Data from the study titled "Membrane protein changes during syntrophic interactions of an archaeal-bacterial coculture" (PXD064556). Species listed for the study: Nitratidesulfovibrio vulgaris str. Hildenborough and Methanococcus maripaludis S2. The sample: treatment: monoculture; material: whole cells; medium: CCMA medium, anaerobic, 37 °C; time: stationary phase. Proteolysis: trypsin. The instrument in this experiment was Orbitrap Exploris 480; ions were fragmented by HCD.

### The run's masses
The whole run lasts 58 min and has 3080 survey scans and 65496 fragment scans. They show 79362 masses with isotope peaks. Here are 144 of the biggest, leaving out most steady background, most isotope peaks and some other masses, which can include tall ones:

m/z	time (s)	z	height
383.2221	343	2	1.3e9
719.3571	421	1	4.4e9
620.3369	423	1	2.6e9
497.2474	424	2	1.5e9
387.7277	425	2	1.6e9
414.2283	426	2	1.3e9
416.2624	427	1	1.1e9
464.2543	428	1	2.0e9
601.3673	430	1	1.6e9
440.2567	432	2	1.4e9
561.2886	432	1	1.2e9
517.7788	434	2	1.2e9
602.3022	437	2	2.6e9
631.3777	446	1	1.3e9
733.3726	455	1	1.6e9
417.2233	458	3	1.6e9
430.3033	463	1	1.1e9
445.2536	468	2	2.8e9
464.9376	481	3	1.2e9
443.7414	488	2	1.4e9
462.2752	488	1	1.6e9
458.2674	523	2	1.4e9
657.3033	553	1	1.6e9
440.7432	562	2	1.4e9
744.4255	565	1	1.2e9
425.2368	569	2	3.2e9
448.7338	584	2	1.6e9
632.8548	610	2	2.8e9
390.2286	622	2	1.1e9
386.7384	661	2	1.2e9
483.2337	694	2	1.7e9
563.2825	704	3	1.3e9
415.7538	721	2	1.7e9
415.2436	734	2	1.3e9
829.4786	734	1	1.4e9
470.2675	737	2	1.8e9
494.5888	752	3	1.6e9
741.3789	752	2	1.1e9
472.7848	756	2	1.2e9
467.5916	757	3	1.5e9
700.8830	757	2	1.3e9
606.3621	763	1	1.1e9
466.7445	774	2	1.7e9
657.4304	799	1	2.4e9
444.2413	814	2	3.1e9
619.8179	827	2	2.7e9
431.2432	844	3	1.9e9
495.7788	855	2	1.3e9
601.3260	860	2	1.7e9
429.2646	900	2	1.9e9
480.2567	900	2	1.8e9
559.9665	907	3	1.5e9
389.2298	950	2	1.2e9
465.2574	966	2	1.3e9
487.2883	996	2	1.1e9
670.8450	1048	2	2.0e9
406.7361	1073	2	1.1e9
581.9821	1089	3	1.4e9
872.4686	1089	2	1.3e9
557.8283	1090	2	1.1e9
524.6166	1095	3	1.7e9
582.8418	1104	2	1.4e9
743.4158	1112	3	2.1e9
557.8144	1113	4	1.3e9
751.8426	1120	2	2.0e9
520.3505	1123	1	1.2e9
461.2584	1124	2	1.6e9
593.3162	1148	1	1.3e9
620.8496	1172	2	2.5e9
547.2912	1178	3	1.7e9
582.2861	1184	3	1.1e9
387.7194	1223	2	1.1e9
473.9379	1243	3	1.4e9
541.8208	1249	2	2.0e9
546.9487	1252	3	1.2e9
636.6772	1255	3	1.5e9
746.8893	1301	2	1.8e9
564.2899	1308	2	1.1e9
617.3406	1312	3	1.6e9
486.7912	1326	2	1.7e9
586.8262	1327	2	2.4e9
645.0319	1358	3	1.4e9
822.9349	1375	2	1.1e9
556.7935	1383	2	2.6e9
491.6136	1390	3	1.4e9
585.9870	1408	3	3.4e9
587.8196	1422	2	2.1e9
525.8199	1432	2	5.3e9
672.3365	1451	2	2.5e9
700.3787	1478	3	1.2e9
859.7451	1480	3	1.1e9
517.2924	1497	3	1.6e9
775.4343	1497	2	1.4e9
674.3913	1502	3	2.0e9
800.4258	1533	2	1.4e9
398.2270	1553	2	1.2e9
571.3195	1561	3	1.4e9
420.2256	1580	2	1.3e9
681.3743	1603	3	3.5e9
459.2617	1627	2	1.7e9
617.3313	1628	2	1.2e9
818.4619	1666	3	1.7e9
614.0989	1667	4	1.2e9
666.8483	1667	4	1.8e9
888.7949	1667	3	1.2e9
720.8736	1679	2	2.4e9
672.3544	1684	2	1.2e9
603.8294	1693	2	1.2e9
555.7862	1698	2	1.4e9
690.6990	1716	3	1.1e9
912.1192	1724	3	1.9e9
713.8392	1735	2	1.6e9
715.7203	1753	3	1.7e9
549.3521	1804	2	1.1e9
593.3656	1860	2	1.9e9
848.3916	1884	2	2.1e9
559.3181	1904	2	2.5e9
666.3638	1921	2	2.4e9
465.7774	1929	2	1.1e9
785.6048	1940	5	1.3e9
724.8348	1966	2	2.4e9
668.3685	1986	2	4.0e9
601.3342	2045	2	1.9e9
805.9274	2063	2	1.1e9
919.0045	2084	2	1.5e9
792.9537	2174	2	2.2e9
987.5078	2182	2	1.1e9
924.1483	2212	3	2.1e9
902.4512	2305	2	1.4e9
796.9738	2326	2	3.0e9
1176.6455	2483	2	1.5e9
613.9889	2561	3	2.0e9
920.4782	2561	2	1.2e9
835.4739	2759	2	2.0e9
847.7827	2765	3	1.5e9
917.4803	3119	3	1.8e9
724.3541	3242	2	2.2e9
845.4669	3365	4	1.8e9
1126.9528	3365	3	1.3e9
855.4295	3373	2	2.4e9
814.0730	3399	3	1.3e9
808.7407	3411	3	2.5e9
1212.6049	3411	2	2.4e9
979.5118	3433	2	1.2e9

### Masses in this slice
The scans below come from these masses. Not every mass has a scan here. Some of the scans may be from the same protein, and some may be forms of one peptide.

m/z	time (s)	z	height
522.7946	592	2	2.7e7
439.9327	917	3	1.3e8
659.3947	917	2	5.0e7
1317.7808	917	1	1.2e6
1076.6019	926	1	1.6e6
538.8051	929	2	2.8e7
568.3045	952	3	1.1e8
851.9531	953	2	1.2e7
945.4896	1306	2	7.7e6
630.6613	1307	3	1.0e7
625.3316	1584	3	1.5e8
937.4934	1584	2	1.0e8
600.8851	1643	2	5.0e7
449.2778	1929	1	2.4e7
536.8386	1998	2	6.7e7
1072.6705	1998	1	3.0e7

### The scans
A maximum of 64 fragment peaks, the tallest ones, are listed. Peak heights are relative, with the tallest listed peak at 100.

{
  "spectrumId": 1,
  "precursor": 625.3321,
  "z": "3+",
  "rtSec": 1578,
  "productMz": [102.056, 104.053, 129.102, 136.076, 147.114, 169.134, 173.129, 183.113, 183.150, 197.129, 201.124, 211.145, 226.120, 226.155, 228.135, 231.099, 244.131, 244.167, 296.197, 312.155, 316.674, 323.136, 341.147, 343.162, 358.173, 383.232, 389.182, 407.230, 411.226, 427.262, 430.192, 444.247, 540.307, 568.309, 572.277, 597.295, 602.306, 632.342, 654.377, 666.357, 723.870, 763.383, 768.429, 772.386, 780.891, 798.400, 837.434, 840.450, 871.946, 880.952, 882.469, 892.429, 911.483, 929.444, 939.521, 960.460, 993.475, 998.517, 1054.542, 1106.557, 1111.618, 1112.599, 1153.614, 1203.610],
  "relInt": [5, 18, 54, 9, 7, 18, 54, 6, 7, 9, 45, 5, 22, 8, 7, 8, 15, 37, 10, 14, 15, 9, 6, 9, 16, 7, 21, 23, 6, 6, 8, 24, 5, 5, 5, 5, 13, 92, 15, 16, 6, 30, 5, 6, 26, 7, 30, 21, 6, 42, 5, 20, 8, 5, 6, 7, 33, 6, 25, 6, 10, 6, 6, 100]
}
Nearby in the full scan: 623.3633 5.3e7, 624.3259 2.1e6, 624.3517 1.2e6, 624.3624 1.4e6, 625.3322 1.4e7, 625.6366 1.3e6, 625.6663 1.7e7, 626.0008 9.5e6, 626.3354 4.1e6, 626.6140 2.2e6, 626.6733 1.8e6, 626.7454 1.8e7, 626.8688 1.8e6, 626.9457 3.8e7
Match: LSINDKPITEMPQYPK 99%
Assigned peaks: y10 (1203.61) | y5 (632.34) | a2 (173.13) | y1-H2O (129.10) | b2 (201.12) | y15++ (880.95) | y2 (244.17) | y8 (993.48) | y14++ (837.43) | y6 (763.38) | y13++ (780.89) | y3 (407.23) | internal-PQ (226.12) | internal-PQY (389.18) | y7 (892.43) | Imm-M (104.05) | y11++ (666.36) | internal-NDK (358.17) | y5++ (316.67) | internal-DK (244.13) | y10++ (602.31) | b3-H2O (296.20) | internal-IND (343.16) | Imm-Y (136.08) | internal-SIND (430.19) | internal-TE (231.10) | y2-H2O (226.16) | internal-PI-CO (183.15) | y1 (147.11) | internal-IN (228.14) | y9 (1106.56) | y12++ (723.87) | b4-NH3 (411.23) | y15-H2O++ (871.95) | b2-H2O (183.11) | y13-NH3++ (772.39) | b7 (768.43) | internal-PITEM (572.28) | Imm-E (102.06) | internal-PI (211.15)

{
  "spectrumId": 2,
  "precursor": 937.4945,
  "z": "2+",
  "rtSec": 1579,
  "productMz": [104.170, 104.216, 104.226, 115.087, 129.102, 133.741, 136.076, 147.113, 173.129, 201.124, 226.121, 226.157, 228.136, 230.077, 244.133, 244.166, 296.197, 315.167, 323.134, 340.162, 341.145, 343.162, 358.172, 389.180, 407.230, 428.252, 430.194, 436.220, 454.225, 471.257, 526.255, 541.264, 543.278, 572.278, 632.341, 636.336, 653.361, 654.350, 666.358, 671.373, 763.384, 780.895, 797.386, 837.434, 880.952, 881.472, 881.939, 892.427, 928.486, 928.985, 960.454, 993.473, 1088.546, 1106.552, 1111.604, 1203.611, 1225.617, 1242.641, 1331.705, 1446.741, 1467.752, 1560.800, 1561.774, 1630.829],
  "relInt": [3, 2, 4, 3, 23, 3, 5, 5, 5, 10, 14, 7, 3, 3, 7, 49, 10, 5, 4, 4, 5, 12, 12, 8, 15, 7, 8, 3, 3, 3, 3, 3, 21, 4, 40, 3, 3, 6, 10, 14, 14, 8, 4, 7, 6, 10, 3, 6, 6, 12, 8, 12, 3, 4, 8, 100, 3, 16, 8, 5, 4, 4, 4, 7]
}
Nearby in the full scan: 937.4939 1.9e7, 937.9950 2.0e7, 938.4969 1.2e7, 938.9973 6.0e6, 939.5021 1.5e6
Same neutral mass as scan 1, at another charge and at about the same time. Recurring here: that scan's y7, y8, y9, y10, y11++, y13++, y14++ and y15++.
Match: LSINDKPITEMPQYPK 99%
Assigned peaks: y10 (1203.61) | y2 (244.17) | y5 (632.34) | y1-H2O (129.10) | b5 (543.28) | b11 (1242.64) | y3 (407.23) | y6 (763.38) | internal-PQ (226.12) | b6 (671.37) | internal-NDK (358.17) | precursor-NH3++ (928.99) | internal-IND (343.16) | y8 (993.47) | y11++ (666.36) | b3-H2O (296.20) | b2 (201.12) | internal-PQY (389.18) | internal-SIND (430.19) | y13++ (780.90) | b10 (1111.60) | y11 (1331.71) | y2-H2O (226.16) | b14 (1630.83) | b4 (428.25) | y14++ (837.43) | b6-NH3 (654.35) | precursor-H2O++ (928.49) | y7 (892.43) | y15++ (880.95) | Imm-Y (136.08) | y1 (147.11) | a2 (173.13) | y12 (1446.74) | internal-SIN (315.17) | internal-PITEM (572.28) | b13 (1467.75) | y9 (1106.55) | b6-H2O (653.36) | internal-INDK (471.26) | internal-IN (228.14) | internal-ND (230.08) | b5-NH3 (526.26) | y9-H2O (1088.55) | b11-NH3 (1225.62)

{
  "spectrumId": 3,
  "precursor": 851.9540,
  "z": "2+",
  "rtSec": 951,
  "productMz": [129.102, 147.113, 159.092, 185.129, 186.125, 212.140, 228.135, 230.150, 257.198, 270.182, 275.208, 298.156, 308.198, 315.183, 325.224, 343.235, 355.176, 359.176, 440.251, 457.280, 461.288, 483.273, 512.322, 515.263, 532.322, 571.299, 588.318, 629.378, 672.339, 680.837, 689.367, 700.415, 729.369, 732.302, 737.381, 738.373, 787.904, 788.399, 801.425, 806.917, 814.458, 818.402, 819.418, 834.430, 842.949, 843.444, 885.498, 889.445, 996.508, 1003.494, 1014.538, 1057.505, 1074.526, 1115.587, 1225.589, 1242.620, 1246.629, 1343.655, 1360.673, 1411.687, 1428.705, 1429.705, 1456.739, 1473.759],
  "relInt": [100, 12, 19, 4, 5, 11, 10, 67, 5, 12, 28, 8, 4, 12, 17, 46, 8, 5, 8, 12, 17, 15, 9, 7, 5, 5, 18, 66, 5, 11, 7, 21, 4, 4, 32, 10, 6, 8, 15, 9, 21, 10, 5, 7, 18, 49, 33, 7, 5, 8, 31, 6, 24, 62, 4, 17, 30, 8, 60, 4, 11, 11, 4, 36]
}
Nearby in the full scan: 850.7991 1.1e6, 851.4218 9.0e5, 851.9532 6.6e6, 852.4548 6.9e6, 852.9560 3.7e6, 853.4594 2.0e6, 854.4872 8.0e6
Match: TKINMTEANAPAWKK 99%
Assigned peaks: y1-H2O (129.10) | b2 (230.15) | y5 (629.38) | y10 (1115.59) | y12 (1360.67) | precursor-NH3++ (843.44) | b3 (343.24) | y13 (1473.76) | y8 (885.50) | y13++ (737.38) | y9 (1014.54) | y11 (1246.63) | y2 (275.21) | b10 (1074.53) | y7 (814.46) | y6 (700.42) | Imm-W (159.09) | precursor-H2O++ (842.95) | b5 (588.32) | b12 (1242.62) | y3 (461.29) | b3-H2O (325.22) | internal-PAWK (483.27) | y14++ (801.43) | b4 (457.28) | y1 (147.11) | internal-WK (315.18) | b13 isotope (1429.71) | b13 (1428.71) | y12++ (680.84) | b2-H2O (212.14) | b7 (818.40) | internal-IN (228.14) | b9 (1003.49) | b4-NH3 (440.25) | y12-NH3 (1343.66) | internal-PAW (355.18) | b6 (689.37) | b8 (889.45) | b10-NH3 (1057.51) | internal-INM (359.18) | y4 (532.32) | b6-NH3 (672.34) | y2-H2O (257.20) | b12-NH3 (1225.59) | y13-NH3 (1456.74)

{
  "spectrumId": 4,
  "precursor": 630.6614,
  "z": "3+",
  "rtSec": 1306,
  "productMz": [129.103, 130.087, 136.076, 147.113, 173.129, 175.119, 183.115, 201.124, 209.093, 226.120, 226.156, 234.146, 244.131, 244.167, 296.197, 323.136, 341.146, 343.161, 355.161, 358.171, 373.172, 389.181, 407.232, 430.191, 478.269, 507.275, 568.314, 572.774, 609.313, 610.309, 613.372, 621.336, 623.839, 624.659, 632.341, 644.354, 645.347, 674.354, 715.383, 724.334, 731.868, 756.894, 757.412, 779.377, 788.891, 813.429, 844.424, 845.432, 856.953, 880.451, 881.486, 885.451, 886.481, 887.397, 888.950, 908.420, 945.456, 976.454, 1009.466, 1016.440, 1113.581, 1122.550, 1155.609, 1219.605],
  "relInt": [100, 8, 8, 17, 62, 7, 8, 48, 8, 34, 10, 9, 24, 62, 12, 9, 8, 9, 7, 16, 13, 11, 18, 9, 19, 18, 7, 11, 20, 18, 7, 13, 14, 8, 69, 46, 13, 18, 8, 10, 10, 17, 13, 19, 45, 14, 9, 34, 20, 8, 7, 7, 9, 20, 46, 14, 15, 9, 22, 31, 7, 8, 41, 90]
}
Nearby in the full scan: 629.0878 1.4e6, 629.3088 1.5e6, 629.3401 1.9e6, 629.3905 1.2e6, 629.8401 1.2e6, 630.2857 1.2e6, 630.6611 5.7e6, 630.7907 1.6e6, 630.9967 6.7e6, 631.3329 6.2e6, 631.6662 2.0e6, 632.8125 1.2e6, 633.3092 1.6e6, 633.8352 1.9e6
Against scan 1, this peptide measures about 15.99 Da heavier. Recurring here: that scan's b2, y1, y2, y3 and y5. Moved by the same mass: scan 1's y6 to 779.38, y7 to 908.42, y8 to 1009.47, y9 to 1122.55, y10 to 1219.61.
Match: LSINDKPITEM(+15.99)PQYPK 99%
Assigned peaks: y1-H2O (129.10) | y10 (1219.61) | y5 (632.34) | a2 (173.13) | y2 (244.17) | b2 (201.12) | y15++ (888.95) | y13++ (788.89) | y10-CH4SO (1155.61) | y14++ (845.43) | internal-PQ (226.12) | internal-DK (244.13) | y8 (1009.47) | y15-CH4SO++ (856.95) | y6 (779.38) | y3 (407.23) | y11++ (674.35) | y10++ (610.31) | y13-CH4SO++ (756.89) | y1 (147.11) | internal-NDK (358.17) | y7 (908.42) | y14-CH4SO++ (813.43) | b3-H2O (296.20) | internal-PQY (389.18) | y12++ (731.87) | y2-H2O (226.16) | internal-IND (343.16) | y7-CH4SO (844.42) | Imm-Y (136.08) | y9 (1122.55) | precursor-H2O+++ (624.66) | b2-H2O (183.12) | y6-CH4SO (715.38) | y1-NH3 (130.09)

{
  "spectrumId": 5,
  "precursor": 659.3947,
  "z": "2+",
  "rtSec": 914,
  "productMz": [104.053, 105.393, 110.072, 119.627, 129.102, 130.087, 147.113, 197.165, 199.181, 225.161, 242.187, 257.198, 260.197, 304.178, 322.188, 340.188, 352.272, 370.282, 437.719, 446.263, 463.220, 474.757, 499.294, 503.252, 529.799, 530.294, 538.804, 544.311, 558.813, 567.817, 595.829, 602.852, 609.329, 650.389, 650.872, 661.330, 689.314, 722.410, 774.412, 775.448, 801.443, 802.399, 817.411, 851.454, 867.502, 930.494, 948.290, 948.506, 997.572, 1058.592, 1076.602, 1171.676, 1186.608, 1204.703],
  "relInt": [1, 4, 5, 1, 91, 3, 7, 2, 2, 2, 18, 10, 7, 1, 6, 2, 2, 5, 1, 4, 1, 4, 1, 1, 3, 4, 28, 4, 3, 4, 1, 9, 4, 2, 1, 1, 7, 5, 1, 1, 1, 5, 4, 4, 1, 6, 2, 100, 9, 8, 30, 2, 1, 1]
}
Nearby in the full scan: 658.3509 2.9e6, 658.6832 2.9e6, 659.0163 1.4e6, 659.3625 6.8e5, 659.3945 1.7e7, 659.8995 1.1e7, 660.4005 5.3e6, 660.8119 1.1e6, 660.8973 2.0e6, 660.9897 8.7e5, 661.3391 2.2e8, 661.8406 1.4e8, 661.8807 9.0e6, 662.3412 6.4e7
Match: IKKPELYGEIK 99%
Assigned peaks: y8 (948.51) | y1-H2O (129.10) | y9 (1076.60) | y9++ (538.80) | b2 (242.19) | internal-KK (257.20) | y10++ (602.85) | b9 (1058.59) | y1 (147.11) | y2 (260.20) | internal-PELYGE (689.31) | y8-H2O (930.49) | b3 (370.28) | y6 (722.41) | y4 (446.26) | y5 (609.33) | y9-NH3++ (530.29) | y7 (851.45) | y8++ (474.76) | b9++ (529.80) | y1-NH3 (130.09) | b10 (1171.68) | precursor-H2O++ (650.39) | internal-PEL (340.19) | b3-H2O (352.27) | b2-NH3 (225.16) | y10 (1204.70) | internal-ELYG (463.22) | internal-PELY (503.25)
Further peaks fit a co-eluting peptide: AIHPVTGVPGGVSK (2+, m/z 659.88): b3 (322.19) | y6 (544.31) | b8 (775.45) | y11 (997.57)

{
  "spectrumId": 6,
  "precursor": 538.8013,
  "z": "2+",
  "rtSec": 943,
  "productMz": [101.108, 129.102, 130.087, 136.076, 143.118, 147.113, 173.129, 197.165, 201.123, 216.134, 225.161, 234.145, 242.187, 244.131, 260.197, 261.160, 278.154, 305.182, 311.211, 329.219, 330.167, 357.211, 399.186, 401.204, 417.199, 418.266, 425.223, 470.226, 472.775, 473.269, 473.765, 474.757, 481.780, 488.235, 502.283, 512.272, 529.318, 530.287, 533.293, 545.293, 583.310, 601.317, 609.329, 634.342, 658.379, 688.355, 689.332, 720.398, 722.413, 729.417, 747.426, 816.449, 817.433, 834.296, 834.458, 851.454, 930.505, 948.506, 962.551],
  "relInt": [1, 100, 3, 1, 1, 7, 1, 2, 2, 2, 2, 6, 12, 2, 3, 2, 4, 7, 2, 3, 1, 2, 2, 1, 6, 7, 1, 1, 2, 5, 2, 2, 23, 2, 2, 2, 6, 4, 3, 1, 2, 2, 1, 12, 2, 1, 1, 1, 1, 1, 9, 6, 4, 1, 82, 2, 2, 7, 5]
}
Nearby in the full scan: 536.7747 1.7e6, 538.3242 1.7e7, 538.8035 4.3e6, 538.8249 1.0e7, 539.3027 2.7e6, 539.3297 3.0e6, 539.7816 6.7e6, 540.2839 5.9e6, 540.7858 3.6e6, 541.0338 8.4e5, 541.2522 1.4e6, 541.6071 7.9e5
Relative to scan 5, the neutral mass is about 241.19 Da lighter. Recurring here: scan 5's y1, y2, y5, y6, y7, y8 and y8++. Moved by the same mass: that scan's b10 to 930.51 (b8 here).
Match: KPELYGEIK 90%
Assigned peaks: y1-H2O (129.10) | y8 (948.51) | y1 (147.11) | precursor-NH3++ (530.29) | y1-NH3 (130.09) | y2 (260.20) | y8++ (474.76) | y7 (851.45) | b8 (930.51) | a1 (101.11) | b6 (688.36) | y6 (722.41) | Imm-Y (136.08) | y5 (609.33)
Further peaks fit a co-eluting peptide: IKSITDIASK (2+, m/z 538.32): y2 (234.15) | b2 (242.19) | y3 (305.18) | b3 (329.22) | y4 (418.27) | y5 (533.29) | y6 (634.34) | b6 (658.38) | y7 (747.43) | y8 (834.46) | y9 (962.55)

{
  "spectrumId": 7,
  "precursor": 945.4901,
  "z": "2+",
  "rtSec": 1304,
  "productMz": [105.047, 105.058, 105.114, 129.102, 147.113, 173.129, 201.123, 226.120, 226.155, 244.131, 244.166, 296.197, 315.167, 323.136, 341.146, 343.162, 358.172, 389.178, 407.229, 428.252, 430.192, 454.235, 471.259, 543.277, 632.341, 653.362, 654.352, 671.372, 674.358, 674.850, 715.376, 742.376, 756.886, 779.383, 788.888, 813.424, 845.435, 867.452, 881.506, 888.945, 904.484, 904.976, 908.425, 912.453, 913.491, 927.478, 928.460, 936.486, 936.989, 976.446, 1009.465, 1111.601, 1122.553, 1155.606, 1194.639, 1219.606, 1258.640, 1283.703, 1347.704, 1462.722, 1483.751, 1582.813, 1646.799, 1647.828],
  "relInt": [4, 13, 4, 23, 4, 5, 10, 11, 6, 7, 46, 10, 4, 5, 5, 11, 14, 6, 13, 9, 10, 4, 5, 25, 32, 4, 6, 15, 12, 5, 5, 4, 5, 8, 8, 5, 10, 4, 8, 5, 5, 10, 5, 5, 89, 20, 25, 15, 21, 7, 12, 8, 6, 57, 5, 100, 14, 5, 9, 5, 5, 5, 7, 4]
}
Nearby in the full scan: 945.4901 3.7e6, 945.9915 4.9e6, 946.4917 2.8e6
The same neutral mass as scan 4, at another charge and at about the same time. The peaks in common include scan 4's y7, y8, y9, y10, y11++, y13++, y14++ and y15++.
Match: LSINDKPITEM(+15.99)PQYPK 99%
Assigned peaks: y10 (1219.61) | precursor-CH4SO++ (913.49) | y10-CH4SO (1155.61) | y2 (244.17) | y5 (632.34) | b5 (543.28) | y1-H2O (129.10) | precursor-H2O++ isotope (936.99) | precursor-H2O++ (936.49) | b6 (671.37) | b11 (1258.64) | internal-NDK (358.17) | y3 (407.23) | y11++ (674.36) | y8 (1009.47) | internal-IND (343.16) | internal-PQ (226.12) | b3-H2O (296.20) | internal-SIND (430.19) | y14++ (845.44) | b2 (201.12) | y11 (1347.70) | b4 (428.25) | y13++ (788.89) | y6 (779.38) | b8 (881.51) | b10 (1111.60) | b14 (1646.80) | internal-DK (244.13) | y2-H2O (226.16) | b6-NH3 (654.35) | y9 (1122.55) | y6-CH4SO (715.38) | y7 (908.43) | b14-CH4SO (1582.81) | b11-CH4SO (1194.64) | y12 (1462.72) | internal-INDK (471.26) | y15++ (888.95) | a2 (173.13) | y13-CH4SO++ (756.89) | y11-CH4SO (1283.70) | b13 (1483.75) | b13++ (742.38) | y1 (147.11) | internal-SIN (315.17) | b6-H2O (653.36)

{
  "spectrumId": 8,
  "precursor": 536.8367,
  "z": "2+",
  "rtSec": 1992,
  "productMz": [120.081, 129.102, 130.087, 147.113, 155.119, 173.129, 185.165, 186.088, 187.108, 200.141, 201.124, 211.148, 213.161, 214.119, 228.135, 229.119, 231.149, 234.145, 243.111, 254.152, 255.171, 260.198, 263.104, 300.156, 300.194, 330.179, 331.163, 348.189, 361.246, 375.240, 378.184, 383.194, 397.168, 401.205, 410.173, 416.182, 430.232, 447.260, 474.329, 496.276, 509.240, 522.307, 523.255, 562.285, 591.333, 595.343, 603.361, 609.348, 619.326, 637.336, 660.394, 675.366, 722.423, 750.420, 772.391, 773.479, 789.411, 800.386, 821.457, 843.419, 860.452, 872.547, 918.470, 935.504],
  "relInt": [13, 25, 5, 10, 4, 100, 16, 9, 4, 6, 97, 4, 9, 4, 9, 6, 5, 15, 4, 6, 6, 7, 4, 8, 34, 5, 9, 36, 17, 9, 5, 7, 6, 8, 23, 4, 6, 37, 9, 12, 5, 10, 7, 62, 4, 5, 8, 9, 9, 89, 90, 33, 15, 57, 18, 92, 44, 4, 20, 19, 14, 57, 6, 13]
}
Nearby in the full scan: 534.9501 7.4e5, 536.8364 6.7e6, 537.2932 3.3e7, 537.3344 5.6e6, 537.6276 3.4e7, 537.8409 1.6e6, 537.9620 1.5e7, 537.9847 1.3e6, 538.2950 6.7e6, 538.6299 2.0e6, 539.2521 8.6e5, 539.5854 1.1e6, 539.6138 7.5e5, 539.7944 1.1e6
Match: SLVLGEITIK 99%
Assigned peaks: a2 (173.13) | b2 (201.12) | y7 (773.48) | y6 (660.39) | y8 (872.55) | b3 (300.19) | y1-H2O (129.10) | y3 (361.25) | internal-LV-CO (185.17) | y1 (147.11) | internal-LV (213.16) | y4 (474.33) | internal-GEIT (401.21) | internal-LGE (300.16) | y2 (260.20) | y1-NH3 (130.09)

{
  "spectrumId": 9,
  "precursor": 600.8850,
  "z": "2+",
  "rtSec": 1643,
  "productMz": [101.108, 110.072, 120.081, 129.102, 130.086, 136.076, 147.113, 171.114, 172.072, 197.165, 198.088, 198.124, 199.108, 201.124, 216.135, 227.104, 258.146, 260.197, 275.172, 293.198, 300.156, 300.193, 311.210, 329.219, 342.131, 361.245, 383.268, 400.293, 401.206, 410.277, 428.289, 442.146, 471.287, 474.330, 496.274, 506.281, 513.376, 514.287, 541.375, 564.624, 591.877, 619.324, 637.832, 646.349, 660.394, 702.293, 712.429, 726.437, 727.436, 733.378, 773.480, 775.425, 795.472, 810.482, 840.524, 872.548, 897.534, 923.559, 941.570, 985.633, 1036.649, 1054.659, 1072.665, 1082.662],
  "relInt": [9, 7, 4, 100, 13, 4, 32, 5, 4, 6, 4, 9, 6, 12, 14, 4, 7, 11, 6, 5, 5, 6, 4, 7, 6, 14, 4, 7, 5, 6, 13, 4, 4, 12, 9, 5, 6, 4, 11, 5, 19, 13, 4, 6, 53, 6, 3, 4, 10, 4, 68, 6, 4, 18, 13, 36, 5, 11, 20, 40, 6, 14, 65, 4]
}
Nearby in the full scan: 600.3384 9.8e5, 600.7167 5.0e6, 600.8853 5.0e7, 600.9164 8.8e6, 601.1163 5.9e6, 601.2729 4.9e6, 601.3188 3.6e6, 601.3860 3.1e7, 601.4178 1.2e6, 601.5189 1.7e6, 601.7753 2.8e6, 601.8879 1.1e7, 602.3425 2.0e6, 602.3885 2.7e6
Relative to scan 8, this peptide measures about 128.10 Da heavier. The peaks in common include that scan's y1, y2, y3, y4, y6, y7 and y8. Moved by the same mass: scan 8's b2 to 329.22 (b3 here), b3 to 428.29 (b4 here).
Match: KSLVLGEITIK 99%
Assigned peaks: y1-H2O (129.10) | y7 (773.48) | y10 (1072.67) | y6 (660.39) | y9 (985.63) | y8 (872.55) | y1 (147.11) | b9 (941.57) | precursor-H2O++ (591.88) | y3 (361.25) | b10 (1054.66) | b2 (216.14) | y1-NH3 (130.09) | b4 (428.29) | b8 (840.52) | y4 (474.33) | internal-SL (201.12) | b9-H2O (923.56) | b5 (541.38) | y2 (260.20) | b7 (727.44) | b2-H2O (198.12) | a1 (101.11) | b3 (329.22) | a4 (400.29) | a5 (513.38) | b4-H2O (410.28) | b2-NH3 (199.11) | internal-SLV (300.19) | b10-H2O (1036.65) | internal-LGE (300.16) | internal-GEIT (401.21) | internal-LG (171.11) | b9++ (471.29) | internal-LVLG (383.27) | b3-H2O (311.21)

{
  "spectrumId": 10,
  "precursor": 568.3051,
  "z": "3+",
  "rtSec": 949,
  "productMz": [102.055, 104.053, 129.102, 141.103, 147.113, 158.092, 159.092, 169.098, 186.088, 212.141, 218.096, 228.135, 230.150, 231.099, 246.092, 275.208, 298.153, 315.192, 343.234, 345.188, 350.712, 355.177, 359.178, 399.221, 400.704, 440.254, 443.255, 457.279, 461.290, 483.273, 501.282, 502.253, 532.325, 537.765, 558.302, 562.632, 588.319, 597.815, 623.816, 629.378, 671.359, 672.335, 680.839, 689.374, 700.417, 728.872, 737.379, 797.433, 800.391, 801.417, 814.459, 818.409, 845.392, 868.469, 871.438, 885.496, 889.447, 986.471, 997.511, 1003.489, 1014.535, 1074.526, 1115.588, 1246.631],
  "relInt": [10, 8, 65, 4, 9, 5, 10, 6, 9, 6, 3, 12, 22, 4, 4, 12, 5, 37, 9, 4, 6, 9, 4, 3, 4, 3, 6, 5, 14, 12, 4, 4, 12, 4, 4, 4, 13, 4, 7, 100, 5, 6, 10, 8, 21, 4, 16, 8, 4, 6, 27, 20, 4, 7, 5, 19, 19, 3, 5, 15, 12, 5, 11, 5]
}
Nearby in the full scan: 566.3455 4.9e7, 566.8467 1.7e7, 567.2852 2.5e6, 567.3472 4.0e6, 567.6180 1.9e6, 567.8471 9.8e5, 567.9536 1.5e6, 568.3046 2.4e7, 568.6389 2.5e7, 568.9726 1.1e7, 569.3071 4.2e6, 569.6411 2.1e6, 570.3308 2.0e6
The same neutral mass as scan 3, at another charge and at about the same time. Shared peaks include that scan's y6, y7, y8, y9, y10, y11, y12++ and y13++.
Match: TKINMTEANAPAWKK 99%
Assigned peaks: y5 (629.38) | y1-H2O (129.10) | y5++ (315.19) | y7 (814.46) | b2 (230.15) | y6 (700.42) | b7 (818.41) | y8 (885.50) | b8 (889.45) | y13++ (737.38) | b9 (1003.49) | y3 (461.29) | b5 (588.32) | y9 (1014.54) | y4 (532.33) | internal-PAWK (483.27) | internal-IN (228.14) | y2 (275.21) | y10 (1115.59) | Imm-E (102.06) | y12++ (680.84) | Imm-W (159.09) | internal-PAW (355.18) | internal-AN (186.09) | b3 (343.23) | y1 (147.11) | b6 (689.37) | y7-NH3 (797.43) | Imm-M (104.05) | y8-NH3 (868.47) | y11++ (623.82) | b6-NH3 (672.34) | b2-H2O (212.14) | y6++ (350.71) | y8++ (443.26) | internal-AP (169.10) | y9-NH3 (997.51) | b6-H2O (671.36) | b4 (457.28) | internal-AN-CO (158.09) | y11 (1246.63) | b8-H2O (871.44) | b10 (1074.53) | b10++ (537.77) | y13-NH3++ (728.87) | b7-H2O (800.39) | b9++ (502.25) | precursor-NH3+++ (562.63) | y10++ (558.30) | internal-INM (359.18) | b7-H2O++ (400.70) | internal-TE (231.10) | internal-NM (246.09) | b6++ (345.19) | internal-AP-CO (141.10) | b9-NH3 (986.47) | internal-NM-CO (218.10) | y7-NH3++ (399.22) | b4-NH3 (440.25)

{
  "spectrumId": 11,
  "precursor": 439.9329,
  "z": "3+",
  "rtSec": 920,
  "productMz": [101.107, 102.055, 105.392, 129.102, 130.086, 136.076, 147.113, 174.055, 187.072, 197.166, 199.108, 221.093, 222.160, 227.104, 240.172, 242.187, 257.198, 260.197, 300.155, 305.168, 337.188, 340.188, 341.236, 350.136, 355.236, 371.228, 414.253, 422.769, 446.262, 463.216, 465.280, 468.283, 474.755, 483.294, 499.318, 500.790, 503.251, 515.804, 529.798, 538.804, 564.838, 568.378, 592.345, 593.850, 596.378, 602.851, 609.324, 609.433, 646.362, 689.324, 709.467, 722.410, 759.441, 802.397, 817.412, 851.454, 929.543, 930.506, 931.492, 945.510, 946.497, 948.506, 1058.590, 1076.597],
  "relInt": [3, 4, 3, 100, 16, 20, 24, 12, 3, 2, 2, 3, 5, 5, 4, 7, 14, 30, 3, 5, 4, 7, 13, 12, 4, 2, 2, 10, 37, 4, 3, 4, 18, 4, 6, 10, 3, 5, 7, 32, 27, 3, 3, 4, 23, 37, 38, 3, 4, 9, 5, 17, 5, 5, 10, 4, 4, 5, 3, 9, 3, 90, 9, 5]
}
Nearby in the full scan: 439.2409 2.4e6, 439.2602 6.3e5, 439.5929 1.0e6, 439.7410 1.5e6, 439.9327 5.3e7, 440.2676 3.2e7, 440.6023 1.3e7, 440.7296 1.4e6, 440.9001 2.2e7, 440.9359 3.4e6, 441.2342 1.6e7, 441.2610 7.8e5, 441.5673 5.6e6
Same neutral mass as scan 5, in a different charge state and at about the same time. The peaks in common include that scan's y5, y6, y7, y8, y8++, y9, y9++ and y10++.
Match: IKKPELYGEIK 99%
Assigned peaks: y1-H2O (129.10) | y8 (948.51) | y5 (609.32) | y10++ (602.85) | y4 (446.26) | y9++ (538.80) | y2 (260.20) | y1 (147.11) | b5 (596.38) | Imm-Y (136.08) | y8++ (474.76) | y6 (722.41) | y1-NH3 (130.09) | internal-KK (257.20) | internal-YGE (350.14) | b9 (1058.59) | internal-PEL (340.19) | b2 (242.19) | b9++ (529.80) | y5++ (305.17) | y9 (1076.60) | b6 (709.47) | internal-PE (227.10) | b6++ (355.24) | internal-KPEL (468.28) | y10-H2O++ (593.85) | internal-KKPE (483.29) | y7 (851.45) | Imm-E (102.06) | b8 (929.54) | internal-YG (221.09) | Imm-K (101.11) | b8++ (465.28) | internal-GE (187.07) | internal-PELY (503.25) | internal-GEI (300.16) | internal-PE-CO (199.11) | y3-H2O (371.23)

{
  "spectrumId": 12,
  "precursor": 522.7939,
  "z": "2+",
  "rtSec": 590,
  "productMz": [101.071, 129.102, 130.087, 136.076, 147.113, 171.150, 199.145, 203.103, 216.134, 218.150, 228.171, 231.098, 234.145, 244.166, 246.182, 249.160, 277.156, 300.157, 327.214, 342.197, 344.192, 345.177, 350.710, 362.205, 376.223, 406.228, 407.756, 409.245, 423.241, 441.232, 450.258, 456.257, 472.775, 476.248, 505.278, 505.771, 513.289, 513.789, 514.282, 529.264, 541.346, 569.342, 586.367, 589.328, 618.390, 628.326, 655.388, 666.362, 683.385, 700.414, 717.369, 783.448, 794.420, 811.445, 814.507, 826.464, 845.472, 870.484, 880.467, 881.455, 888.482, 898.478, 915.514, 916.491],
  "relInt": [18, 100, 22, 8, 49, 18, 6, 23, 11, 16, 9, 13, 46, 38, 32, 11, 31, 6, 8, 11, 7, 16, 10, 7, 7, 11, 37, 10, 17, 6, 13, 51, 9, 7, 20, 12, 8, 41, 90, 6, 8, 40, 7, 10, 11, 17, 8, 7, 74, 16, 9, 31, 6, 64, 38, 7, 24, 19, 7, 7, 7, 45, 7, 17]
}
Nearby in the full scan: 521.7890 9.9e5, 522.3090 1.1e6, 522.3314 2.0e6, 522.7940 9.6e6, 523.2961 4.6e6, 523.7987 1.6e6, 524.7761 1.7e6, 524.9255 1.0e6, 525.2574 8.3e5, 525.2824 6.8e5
Match: RGIELNQSK 99%
Assigned peaks: y1-H2O (129.10) | precursor-NH3++ (514.28) | b6 (683.39) | b7 (811.45) | b4 (456.26) | y1 (147.11) | y2 (234.15) | b8 (898.48) | precursor-H2O++ (513.79) | b5 (569.34) | a7 (783.45) | y1-NH3 (130.09) | a8 (870.48) | Imm-Q (101.07) | y3-NH3 (345.18) | b7++ (406.23) | y2-H2O (216.13) | b6++ (342.20) | y5 (589.33) | a5 (541.35) | b3 (327.21) | a6 (655.39) | b8-NH3 (881.46) | y4 (476.25) | b6-NH3 (666.36) | y8 (888.48) | y3 (362.21) | y3-H2O (344.19) | b8-H2O (880.47) | b8-NH3++ (441.23) | internal-GIE (300.16) | b7-NH3 (794.42)

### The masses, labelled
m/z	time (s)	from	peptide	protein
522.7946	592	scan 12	RGIELNQSK	fwdF
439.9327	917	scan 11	IKKPELYGEIK	fwdF
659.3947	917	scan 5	IKKPELYGEIK	fwdF
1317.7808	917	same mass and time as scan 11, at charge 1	IKKPELYGEIK	fwdF
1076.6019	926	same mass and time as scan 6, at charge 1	KPELYGEIK	fwdF
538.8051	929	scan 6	KPELYGEIK	fwdF
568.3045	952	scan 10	TKINMTEANAPAWKK	fwdF
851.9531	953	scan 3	TKINMTEANAPAWKK	fwdF
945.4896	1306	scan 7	LSINDKPITEM(+15.99)PQYPK	fwdF
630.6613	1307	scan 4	LSINDKPITEM(+15.99)PQYPK	fwdF
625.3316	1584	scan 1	LSINDKPITEMPQYPK	fwdF
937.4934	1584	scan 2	LSINDKPITEMPQYPK	fwdF
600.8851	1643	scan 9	KSLVLGEITIK	fwdF
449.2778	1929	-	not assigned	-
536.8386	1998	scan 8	SLVLGEITIK	fwdF
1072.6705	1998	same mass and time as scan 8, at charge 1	SLVLGEITIK	fwdF

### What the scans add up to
- Scans 1, 2, 3, 4, 5, 6, 7, 8, 9, 10, 11 and 12: 7 peptides of Tungsten containing formylmethanofuran dehydrogenase, subunit F (fwdF, Q6LXV1). These scans cover residues 88-103, 106-114, 140-150, 222-232 and 331-345 of its 352 residues.